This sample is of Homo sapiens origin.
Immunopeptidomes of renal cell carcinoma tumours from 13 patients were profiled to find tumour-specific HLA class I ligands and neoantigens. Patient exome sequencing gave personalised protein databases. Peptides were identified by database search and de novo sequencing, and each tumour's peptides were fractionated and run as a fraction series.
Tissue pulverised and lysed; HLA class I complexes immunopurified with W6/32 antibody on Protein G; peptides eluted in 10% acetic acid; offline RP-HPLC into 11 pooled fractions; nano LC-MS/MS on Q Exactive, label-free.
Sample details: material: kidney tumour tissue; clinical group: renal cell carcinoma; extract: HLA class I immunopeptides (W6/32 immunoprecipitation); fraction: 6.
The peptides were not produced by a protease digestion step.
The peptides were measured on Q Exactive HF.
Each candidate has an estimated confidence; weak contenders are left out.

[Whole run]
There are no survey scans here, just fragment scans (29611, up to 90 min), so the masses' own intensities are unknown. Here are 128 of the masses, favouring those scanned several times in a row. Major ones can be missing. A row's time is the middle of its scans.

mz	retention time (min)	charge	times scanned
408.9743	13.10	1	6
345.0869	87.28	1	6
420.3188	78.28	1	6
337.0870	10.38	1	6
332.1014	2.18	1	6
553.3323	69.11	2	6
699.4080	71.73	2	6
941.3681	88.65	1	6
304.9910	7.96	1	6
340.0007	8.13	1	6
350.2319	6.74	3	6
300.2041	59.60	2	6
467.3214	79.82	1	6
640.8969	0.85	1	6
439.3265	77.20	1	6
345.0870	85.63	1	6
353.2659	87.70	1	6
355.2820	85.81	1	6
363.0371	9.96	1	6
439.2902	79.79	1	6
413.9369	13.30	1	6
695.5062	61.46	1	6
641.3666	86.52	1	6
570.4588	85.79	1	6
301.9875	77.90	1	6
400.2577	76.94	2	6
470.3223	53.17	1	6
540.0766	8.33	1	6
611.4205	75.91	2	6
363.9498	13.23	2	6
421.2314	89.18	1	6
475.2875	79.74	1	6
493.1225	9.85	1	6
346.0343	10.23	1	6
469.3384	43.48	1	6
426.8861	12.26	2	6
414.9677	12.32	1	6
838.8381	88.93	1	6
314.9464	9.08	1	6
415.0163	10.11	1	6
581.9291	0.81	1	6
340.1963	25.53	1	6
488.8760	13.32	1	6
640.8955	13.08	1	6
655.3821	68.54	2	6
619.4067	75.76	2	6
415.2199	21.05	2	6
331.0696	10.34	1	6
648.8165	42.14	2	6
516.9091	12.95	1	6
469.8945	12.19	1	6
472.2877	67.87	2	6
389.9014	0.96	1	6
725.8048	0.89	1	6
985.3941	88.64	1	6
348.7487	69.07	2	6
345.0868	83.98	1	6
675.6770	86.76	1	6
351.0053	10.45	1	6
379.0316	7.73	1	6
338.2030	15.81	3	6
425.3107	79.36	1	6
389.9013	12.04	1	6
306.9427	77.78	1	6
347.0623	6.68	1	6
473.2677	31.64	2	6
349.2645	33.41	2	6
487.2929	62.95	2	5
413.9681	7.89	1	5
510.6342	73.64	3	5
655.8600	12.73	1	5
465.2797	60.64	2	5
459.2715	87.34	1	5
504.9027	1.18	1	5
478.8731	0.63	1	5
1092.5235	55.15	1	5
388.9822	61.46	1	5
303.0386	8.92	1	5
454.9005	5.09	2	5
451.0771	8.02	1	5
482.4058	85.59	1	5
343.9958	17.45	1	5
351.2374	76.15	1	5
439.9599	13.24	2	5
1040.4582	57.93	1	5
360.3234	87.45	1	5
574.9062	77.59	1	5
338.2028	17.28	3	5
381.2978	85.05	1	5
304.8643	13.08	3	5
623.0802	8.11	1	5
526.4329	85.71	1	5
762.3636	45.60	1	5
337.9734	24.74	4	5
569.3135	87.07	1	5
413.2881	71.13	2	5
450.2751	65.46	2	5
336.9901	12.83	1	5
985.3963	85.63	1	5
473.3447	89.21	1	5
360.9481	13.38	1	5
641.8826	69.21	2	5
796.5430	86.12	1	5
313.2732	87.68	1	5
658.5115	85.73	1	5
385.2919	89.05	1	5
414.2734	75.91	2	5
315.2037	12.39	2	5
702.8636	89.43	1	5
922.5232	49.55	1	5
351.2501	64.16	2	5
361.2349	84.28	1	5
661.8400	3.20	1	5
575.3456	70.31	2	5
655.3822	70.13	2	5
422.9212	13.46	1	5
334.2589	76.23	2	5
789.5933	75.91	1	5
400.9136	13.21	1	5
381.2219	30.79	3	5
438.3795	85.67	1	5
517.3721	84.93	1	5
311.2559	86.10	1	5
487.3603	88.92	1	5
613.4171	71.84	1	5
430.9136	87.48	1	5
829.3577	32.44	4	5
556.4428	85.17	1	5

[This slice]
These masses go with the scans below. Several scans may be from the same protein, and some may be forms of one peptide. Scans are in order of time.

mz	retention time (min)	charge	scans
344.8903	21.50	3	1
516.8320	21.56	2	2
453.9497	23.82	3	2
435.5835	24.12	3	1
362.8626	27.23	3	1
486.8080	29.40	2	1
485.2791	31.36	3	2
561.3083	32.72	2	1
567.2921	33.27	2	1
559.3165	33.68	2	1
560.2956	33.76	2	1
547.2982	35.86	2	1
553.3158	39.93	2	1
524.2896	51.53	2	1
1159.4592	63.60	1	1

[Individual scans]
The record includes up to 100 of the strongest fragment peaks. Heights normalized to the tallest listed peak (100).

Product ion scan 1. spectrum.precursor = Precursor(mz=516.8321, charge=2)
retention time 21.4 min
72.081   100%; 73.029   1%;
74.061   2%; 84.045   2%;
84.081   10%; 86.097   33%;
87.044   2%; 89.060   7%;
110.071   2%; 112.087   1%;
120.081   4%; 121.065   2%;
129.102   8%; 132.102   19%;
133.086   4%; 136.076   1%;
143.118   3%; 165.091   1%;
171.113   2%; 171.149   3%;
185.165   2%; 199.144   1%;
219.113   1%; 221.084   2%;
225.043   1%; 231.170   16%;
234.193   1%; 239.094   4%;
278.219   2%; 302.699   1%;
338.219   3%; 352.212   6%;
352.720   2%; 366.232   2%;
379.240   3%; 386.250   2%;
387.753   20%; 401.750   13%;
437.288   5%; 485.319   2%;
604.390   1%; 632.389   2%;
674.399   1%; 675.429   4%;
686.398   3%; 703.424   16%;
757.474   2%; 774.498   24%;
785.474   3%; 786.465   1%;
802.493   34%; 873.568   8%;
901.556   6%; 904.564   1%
Top hit: KTRVFAVVI - 99%
Protein: Collagen alpha-2(VI) chain (COL6A2, P12110)
Assigned peaks:
- 132.102: y1
- 231.170: y2
- 904.564: y8
- 386.250: b3
- 485.319: b4
- 632.389: b5
- 703.424: b6
- 352.212: b6^2
- 802.493: b7
- 401.750: b7^2
- 901.556: b8
- 686.398: b6-NH3
- 785.474: b7-NH3
- 604.390: a5
- 675.429: a6
- 774.498: a7
- 873.568: a8
- 143.118: internal AV-CO
- 171.113: internal AV
- 171.149: internal VV-CO
- 199.144: internal VV
- 219.113: internal FA
- 72.081: V immonium
- 74.061: T immonium
- 84.081: K-NH3 immonium
- 86.097: L/I immonium
- 112.087: R-NH3 immonium
- 120.081: F immonium

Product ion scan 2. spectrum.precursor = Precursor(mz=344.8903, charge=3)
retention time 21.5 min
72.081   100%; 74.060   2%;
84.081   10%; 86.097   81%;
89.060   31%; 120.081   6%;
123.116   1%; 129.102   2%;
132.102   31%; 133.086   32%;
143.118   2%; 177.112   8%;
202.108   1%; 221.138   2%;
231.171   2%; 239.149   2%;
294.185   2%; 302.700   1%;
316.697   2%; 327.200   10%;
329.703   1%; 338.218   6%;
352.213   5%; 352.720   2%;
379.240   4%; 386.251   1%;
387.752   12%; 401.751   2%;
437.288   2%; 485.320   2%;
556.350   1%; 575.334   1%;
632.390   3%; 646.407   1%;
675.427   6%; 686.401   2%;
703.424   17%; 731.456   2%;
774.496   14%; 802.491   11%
The same neutral mass as scan 1, at another charge and at about the same time. The peaks in common include scan 1's b4, b5, b6, b6^2, b7, b7^2, y1 and y2.
Top hit: KTRVFAVVI - 99%
Protein: Collagen alpha-2(VI) chain (COL6A2, P12110)
Assigned peaks:
- 132.102: y1
- 231.171: y2
- 386.251: b3
- 485.320: b4
- 632.390: b5
- 316.697: b5^2
- 703.424: b6
- 352.213: b6^2
- 802.491: b7
- 401.751: b7^2
- 686.401: b6-NH3
- 675.427: a6
- 774.496: a7
- 72.081: V immonium
- 74.060: T immonium
- 84.081: K-NH3 immonium
- 86.097: L/I immonium
- 120.081: F immonium

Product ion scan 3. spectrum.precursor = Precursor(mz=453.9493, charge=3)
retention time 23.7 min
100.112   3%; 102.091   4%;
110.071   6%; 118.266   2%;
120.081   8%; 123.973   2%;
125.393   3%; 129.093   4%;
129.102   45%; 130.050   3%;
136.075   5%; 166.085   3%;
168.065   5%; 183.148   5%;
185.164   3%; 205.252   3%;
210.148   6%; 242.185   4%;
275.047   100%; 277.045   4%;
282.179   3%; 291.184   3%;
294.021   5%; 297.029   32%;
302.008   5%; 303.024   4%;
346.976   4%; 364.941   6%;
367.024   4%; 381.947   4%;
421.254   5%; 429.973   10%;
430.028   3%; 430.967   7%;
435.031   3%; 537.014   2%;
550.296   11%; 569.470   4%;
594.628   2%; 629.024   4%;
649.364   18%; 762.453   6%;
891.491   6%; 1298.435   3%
Top hit: KVLKEIVERVF - 99%
Protein: Caprin-1 (CAPRIN1, Q14444)
Assigned peaks:
- 166.085: y1
- 421.254: y3
- 550.296: y4
- 649.364: y5
- 762.453: y6
- 891.491: y7
- 291.184: b5-NH3^2
- 120.081: F immonium

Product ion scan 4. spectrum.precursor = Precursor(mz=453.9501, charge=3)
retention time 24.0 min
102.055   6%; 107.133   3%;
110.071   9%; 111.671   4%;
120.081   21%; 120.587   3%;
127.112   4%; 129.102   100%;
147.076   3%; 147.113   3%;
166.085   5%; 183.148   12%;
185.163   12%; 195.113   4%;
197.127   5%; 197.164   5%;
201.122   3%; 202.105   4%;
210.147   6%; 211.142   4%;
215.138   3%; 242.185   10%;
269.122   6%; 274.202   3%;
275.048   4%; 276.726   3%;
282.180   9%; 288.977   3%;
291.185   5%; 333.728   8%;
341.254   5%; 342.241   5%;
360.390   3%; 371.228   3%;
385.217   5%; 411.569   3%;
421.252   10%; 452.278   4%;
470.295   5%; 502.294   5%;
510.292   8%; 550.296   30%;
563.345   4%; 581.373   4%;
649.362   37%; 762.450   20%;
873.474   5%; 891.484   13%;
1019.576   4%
Same precursor as scan 3 and at about the same time. Shared peaks include that scan's y1, y3, y4, y5, y6 and y7.
Top hit: KVLKEIVERVF - 99%
Protein: Caprin-1 (CAPRIN1, Q14444)
Assigned peaks:
- 166.085: y1
- 421.252: y3
- 550.296: y4
- 649.362: y5
- 762.450: y6
- 891.484: y7
- 1019.576: y8
- 510.292: y8^2
- 341.254: b3
- 470.295: b8^2
- 873.474: y7-H2O
- 211.142: b2-NH3
- 581.373: b5-NH3
- 291.185: b5-NH3^2
- 371.228: internal LKE
- 385.217: internal VER
- 102.055: E immonium
- 120.081: F immonium

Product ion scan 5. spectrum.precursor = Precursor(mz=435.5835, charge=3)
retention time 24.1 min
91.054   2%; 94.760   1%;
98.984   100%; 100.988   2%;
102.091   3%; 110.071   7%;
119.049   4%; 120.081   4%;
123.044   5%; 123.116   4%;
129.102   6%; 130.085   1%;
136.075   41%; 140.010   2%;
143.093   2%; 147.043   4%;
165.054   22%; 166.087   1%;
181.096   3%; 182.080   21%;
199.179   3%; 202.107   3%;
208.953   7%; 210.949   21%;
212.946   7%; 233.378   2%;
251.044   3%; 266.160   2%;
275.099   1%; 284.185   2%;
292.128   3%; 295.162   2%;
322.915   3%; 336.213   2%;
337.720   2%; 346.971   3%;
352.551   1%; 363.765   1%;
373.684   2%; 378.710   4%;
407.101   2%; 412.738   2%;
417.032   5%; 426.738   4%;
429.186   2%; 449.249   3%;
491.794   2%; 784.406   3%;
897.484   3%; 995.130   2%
Top hit: YQHKNLLILY - 98%
Protein: Transportin-1 (TNPO1, Q92973) (or a close relative)
Assigned peaks:
- 182.080: y1
- 295.162: y2
- 292.128: b2
- 429.186: b3
- 784.406: b6
- 897.484: b7
- 449.249: b7^2
- 275.099: b2-NH3
- 110.071: H immonium
- 136.075: Y immonium

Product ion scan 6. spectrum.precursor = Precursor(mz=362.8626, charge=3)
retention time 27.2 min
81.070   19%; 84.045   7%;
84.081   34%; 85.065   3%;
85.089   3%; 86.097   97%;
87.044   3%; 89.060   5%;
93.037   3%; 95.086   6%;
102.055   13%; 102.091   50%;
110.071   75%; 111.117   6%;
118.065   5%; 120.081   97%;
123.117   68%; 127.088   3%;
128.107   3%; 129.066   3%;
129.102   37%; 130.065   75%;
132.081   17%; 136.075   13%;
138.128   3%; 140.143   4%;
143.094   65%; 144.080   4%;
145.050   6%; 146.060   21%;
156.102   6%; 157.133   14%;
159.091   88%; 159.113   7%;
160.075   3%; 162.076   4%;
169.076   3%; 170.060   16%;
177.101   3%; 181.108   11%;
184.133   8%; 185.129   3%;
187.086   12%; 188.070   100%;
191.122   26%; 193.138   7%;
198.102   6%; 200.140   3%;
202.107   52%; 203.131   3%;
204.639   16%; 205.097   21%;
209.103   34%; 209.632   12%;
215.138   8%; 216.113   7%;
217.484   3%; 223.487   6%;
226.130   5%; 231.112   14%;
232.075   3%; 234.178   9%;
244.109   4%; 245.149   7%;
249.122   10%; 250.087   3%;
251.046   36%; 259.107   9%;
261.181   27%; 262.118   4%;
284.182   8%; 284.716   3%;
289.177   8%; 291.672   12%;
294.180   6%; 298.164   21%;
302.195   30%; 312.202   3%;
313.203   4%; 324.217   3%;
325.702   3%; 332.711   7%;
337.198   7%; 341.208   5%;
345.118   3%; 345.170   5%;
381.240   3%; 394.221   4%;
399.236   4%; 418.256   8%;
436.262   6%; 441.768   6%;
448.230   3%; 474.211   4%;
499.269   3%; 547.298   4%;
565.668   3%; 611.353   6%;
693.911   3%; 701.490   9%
Top hit: HAKVLEFGW - 95%
Protein: Tensin-1 (TNS1, Q9HBL0)
Assigned peaks:
- 205.097: y1
- 262.118: y2
- 209.103: b2
- 337.198: b3
- 436.262: b4
- 187.086: y1-H2O
- 244.109: y2-H2O
- 418.256: b4-H2O
- 209.632: b4-H2O^2
- 181.108: a2
- 84.045: E-H2O immonium
- 84.081: K-NH3 immonium
- 86.097: L/I immonium
- 102.055: E immonium
- 110.071: H immonium
- 120.081: F immonium
- 159.091: W immonium

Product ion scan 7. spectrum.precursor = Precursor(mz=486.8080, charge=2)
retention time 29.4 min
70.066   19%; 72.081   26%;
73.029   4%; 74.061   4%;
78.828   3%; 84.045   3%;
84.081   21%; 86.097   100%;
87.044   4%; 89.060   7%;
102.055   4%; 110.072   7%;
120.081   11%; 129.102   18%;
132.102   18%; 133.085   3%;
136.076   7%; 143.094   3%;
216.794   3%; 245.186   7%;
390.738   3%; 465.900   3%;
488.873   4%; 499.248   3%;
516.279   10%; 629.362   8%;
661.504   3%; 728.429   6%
Top hit: KSSNVIVLL - 99%
Protein: Golgi pH regulator A (GPR89A, B7ZAQ6)
Assigned peaks:
- 132.102: y1
- 245.186: y2
- 516.279: b5
- 629.362: b6
- 728.429: b7
- 499.248: b5-NH3
- 72.081: V immonium
- 84.081: K-NH3 immonium
- 86.097: L/I immonium

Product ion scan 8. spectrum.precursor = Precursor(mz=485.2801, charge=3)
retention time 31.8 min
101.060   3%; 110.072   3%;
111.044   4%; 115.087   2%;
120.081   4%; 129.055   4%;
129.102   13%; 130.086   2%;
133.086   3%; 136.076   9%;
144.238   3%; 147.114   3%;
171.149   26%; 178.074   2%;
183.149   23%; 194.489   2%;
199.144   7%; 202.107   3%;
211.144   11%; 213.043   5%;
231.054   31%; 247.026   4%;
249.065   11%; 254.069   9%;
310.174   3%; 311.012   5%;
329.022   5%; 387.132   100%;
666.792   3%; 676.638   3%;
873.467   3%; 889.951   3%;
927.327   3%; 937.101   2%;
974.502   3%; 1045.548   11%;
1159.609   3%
Top hit: VVPLATYMRIYK - 99%
Protein: Large ribosomal subunit protein eL21 (RPL21, P46778)
Assigned peaks:
- 147.114: y1
- 310.174: y2
- 873.467: y6
- 974.502: y7
- 1045.548: y8
- 199.144: b2
- 129.102: y1-H2O
- 130.086: y1-NH3
- 171.149: a2
- 136.076: Y immonium

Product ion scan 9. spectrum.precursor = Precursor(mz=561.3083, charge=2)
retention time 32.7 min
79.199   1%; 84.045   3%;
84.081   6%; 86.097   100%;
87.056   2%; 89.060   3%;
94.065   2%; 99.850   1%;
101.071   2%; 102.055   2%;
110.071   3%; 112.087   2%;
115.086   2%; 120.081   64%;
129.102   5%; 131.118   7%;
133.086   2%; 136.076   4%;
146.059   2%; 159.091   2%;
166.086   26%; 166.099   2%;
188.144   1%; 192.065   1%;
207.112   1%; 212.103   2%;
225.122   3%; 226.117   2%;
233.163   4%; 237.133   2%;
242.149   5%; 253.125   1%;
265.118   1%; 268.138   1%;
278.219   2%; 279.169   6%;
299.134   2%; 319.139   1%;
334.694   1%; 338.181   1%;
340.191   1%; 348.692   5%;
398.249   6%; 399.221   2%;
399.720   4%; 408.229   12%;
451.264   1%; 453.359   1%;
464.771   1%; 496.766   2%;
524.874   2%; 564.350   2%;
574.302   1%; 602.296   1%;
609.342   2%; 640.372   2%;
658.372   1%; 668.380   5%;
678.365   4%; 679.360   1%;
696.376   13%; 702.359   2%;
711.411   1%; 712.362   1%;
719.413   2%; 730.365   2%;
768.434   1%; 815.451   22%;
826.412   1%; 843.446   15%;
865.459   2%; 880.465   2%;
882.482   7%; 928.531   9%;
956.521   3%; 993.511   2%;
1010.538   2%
Top hit: IQRPNSFLF - 99%
Protein: Leucine-rich repeat and calponin homology domain-containing protein 4 (LRCH4, O75427)
Assigned peaks:
- 166.086: y1
- 279.169: y2
- 880.465: y7
- 242.149: b2
- 398.249: b3
- 609.342: b5
- 696.376: b6
- 348.692: b6^2
- 843.446: b7
- 956.521: b8
- 408.229: y3-H2O
- 225.122: b2-NH3
- 678.365: b6-H2O
- 826.412: b7-NH3
- 668.380: a6
- 815.451: a7
- 928.531: a8
- 212.103: internal PN
- 299.134: internal PNS
- 84.045: Q-NH3 immonium
- 86.097: L/I immonium
- 87.056: N immonium
- 101.071: Q immonium
- 112.087: R-NH3 immonium
- 120.081: F immonium

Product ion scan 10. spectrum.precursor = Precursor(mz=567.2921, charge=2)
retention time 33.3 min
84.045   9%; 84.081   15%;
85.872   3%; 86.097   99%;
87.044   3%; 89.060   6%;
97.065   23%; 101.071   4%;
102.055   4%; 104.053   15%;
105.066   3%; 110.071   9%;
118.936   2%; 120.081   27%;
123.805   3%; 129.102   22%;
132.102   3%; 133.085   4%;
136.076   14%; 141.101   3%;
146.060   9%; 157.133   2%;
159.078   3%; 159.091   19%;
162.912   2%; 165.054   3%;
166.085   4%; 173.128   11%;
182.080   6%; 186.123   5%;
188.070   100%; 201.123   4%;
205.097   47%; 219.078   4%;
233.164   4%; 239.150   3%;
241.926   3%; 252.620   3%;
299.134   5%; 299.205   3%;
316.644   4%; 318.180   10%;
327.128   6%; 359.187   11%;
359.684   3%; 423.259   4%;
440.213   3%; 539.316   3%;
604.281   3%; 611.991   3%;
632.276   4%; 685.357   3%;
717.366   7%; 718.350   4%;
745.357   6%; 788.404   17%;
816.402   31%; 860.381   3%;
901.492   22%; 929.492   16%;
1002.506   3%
Top hit: MSERQLALW - 99%
Protein: Coronin-1C (CORO1C, Q9ULV4) (or a close relative)
Assigned peaks:
- 205.097: y1
- 318.180: y2
- 219.078: b2
- 252.620: b4^2
- 632.276: b5
- 316.644: b5^2
- 745.357: b6
- 816.402: b7
- 929.492: b8
- 717.366: a6
- 788.404: a7
- 901.492: a8
- 84.045: E-H2O immonium
- 86.097: L/I immonium
- 101.071: Q immonium
- 102.055: E immonium
- 104.053: M immonium
- 159.091: W immonium

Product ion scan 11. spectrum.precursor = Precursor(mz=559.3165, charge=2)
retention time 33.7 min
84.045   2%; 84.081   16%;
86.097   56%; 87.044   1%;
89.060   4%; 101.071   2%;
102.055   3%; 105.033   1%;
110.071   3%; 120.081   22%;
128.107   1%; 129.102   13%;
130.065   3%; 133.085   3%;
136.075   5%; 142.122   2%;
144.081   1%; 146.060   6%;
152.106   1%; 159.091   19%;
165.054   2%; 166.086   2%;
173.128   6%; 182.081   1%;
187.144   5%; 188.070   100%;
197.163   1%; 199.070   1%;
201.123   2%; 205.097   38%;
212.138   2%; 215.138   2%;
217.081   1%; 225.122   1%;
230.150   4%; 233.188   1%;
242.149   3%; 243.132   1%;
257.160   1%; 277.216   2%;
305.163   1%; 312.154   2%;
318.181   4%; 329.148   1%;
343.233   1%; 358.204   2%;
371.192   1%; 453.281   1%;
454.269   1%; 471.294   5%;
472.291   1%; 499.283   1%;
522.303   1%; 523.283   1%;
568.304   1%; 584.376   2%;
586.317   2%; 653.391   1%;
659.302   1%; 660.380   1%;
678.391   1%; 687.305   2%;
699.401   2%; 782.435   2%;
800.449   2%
Top hit: LTKQLESLW - 99%
Protein: RelA-associated inhibitor (PPP1R13L, Q8WUF5)
Assigned peaks:
- 205.097: y1
- 318.181: y2
- 215.138: b2
- 343.233: b3
- 471.294: b4
- 584.376: b5
- 800.449: b7
- 453.281: b4-H2O
- 454.269: b4-NH3
- 782.435: b7-H2O
- 187.144: a2
- 371.192: internal QLE
- 499.283: internal KQLE
- 84.045: E-H2O immonium
- 84.081: K-NH3 immonium
- 86.097: L/I immonium
- 101.071: Q immonium
- 102.055: E immonium
- 159.091: W immonium

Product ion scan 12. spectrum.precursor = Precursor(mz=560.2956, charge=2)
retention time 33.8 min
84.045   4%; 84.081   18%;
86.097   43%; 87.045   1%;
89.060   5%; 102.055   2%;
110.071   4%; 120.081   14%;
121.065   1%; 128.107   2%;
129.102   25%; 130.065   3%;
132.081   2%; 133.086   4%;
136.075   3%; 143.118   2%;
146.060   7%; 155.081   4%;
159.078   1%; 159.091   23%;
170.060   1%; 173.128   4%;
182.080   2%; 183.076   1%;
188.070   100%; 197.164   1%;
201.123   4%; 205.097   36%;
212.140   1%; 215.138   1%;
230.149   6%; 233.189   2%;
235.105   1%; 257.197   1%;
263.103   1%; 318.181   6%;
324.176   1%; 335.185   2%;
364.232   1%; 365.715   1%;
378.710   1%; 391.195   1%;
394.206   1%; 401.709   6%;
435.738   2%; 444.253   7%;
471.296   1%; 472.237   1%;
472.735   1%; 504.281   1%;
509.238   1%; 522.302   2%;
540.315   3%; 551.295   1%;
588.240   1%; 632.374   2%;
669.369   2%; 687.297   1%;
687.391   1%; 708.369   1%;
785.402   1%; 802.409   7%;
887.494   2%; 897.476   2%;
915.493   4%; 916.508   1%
Top hit: (pyro)-QATKKFDLW - 99%
Protein: Ubiquitin carboxyl-terminal hydrolase 4 (USP4, Q13107)
Assigned peaks:
- 205.097: y1
- 318.181: y2
- 708.369: y5
- 183.076: b2
- 540.315: b5
- 802.409: b7
- 401.709: b7^2
- 915.493: b8
- 394.206: b4-H2O
- 522.302: b5-H2O
- 669.369: b6-H2O
- 897.476: b8-H2O
- 84.045: a1
- 155.081: a2
- 887.494: a8
- 551.295: prec-H2O^2
- 212.140: internal TK-H2O
- 230.149: internal TK
- 235.105: internal FD-CO
- 257.197: internal KK
- 263.103: internal FD
- 391.195: internal KFD
- 504.281: internal KFDL
- 84.081: K-NH3 immonium
- 86.097: L/I immonium
- 120.081: F immonium
- 159.091: W immonium

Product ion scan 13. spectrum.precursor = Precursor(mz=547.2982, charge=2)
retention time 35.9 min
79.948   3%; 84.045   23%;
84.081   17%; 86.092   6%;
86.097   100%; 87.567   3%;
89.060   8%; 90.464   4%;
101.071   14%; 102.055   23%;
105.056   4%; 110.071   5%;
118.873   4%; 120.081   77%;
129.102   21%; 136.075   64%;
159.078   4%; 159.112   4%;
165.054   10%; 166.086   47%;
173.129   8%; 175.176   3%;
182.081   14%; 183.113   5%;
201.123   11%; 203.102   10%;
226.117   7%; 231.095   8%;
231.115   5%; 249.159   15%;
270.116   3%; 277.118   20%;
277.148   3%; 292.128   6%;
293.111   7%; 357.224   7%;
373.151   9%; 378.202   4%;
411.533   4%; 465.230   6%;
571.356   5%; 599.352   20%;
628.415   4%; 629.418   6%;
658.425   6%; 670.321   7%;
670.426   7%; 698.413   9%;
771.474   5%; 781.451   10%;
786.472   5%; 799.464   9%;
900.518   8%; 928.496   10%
Top hit: SLRLEVTEF - 99%
Protein: Coiled-coil domain-containing protein 171 (CCDC171, Q6TFL3)
Assigned peaks:
- 166.086: y1
- 201.123: b2
- 357.224: b3
- 599.352: b5
- 698.413: b6
- 799.464: b7
- 928.496: b8
- 277.118: y2-H2O
- 183.113: b2-H2O
- 781.451: b7-H2O
- 173.129: a2
- 571.356: a5
- 670.426: a6
- 771.474: a7
- 900.518: a8
- 203.102: internal TE-CO
- 231.095: internal TE
- 84.045: E-H2O immonium
- 86.097: L/I immonium
- 102.055: E immonium
- 120.081: F immonium

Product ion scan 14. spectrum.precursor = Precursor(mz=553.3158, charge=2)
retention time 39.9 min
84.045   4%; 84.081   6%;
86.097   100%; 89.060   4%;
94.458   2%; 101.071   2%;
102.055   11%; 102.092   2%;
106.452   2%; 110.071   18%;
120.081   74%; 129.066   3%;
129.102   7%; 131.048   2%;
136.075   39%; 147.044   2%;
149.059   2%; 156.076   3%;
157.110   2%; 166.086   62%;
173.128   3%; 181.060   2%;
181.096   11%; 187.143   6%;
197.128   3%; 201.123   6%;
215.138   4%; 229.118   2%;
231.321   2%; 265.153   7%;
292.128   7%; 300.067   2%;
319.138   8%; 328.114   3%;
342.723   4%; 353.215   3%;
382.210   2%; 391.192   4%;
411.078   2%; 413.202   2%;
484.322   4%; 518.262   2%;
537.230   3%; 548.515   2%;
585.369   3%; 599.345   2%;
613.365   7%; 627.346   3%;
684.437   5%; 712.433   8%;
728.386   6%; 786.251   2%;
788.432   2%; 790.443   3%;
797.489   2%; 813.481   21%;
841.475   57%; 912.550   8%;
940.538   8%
Top hit: LTLREVEVF - 99%
Protein: Opioid growth factor receptor (OGFR, Q9NZT2)
Assigned peaks:
- 166.086: y1
- 265.153: y2
- 215.138: b2
- 484.322: b4
- 613.365: b5
- 712.433: b6
- 841.475: b7
- 940.538: b8
- 197.128: b2-H2O
- 187.143: a2
- 585.369: a5
- 684.437: a6
- 813.481: a7
- 912.550: a8
- 201.123: internal EV-CO
- 229.118: internal EV
- 84.045: E-H2O immonium
- 86.097: L/I immonium
- 102.055: E immonium
- 120.081: F immonium

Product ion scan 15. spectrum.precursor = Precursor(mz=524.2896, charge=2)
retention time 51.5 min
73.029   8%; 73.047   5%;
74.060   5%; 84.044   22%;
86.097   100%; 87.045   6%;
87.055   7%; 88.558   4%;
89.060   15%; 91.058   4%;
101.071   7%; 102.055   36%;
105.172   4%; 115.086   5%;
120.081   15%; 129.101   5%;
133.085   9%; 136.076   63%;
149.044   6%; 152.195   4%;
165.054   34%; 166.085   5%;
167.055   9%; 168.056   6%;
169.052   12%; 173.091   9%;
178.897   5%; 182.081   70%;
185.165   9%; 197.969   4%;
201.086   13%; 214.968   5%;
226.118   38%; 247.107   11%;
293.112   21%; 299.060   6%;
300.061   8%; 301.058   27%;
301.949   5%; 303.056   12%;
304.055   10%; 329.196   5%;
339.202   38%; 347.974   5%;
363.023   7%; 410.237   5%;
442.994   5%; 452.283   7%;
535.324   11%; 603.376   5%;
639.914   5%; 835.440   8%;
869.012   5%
Top hit: PQLLTLAEY - 98%
Protein: Serine/threonine-protein kinase tousled-like 1 (TLK1, Q9UKI8)
Assigned peaks:
- 182.081: y1
- 226.118: b2
- 339.202: b3
- 452.283: b4
- 293.112: y2-H2O
- 535.324: b5-H2O
- 173.091: internal AE-CO
- 201.086: internal AE
- 74.060: T immonium
- 84.044: E-H2O immonium
- 86.097: L/I immonium
- 101.071: Q immonium
- 102.055: E immonium
- 136.076: Y immonium

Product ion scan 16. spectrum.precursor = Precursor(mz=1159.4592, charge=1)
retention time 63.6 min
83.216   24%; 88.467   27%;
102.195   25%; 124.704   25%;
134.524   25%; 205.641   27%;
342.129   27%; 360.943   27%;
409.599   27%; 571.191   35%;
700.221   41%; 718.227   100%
Top hit: (pyro)-QTEDNM(ox)LFY - 90%
Protein: Regulator of MON1-CCZ1 complex (RMC1, Q96DM3)
Assigned peaks:
- 342.129: b3
- 571.191: b5
- 718.227: b6
- 700.221: b6-H2O

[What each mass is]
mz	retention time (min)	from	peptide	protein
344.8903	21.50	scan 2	KTRVFAVVI	COL6A2
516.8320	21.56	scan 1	KTRVFAVVI	COL6A2
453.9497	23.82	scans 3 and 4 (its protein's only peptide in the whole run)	KVLKEIVERVF	CAPRIN1 (rests on one peptide)
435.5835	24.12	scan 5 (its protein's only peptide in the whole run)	YQHKNLLILY	TNPO1 (or a close relative) (rests on one peptide)
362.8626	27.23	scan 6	HAKVLEFGW	TNS1
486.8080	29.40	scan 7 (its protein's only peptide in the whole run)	KSSNVIVLL	GPR89A (rests on one peptide)
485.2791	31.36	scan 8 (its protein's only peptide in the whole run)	VVPLATYMRIYK	RPL21 (rests on one peptide)
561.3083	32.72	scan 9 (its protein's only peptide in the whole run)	IQRPNSFLF	LRCH4 (rests on one peptide)
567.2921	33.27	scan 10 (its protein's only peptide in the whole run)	MSERQLALW	CORO1C (or a close relative) (rests on one peptide)
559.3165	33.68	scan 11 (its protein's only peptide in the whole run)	LTKQLESLW	PPP1R13L (rests on one peptide)
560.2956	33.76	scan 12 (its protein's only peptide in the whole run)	(pyro)-QATKKFDLW	USP4 (rests on one peptide)
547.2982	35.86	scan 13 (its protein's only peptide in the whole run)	SLRLEVTEF	CCDC171 (rests on one peptide)
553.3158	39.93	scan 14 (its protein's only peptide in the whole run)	LTLREVEVF	OGFR (rests on one peptide)
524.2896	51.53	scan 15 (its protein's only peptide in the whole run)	PQLLTLAEY	TLK1 (rests on one peptide)
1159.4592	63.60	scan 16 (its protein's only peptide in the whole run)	(pyro)-QTEDNM(ox)LFY	RMC1 (rests on one peptide)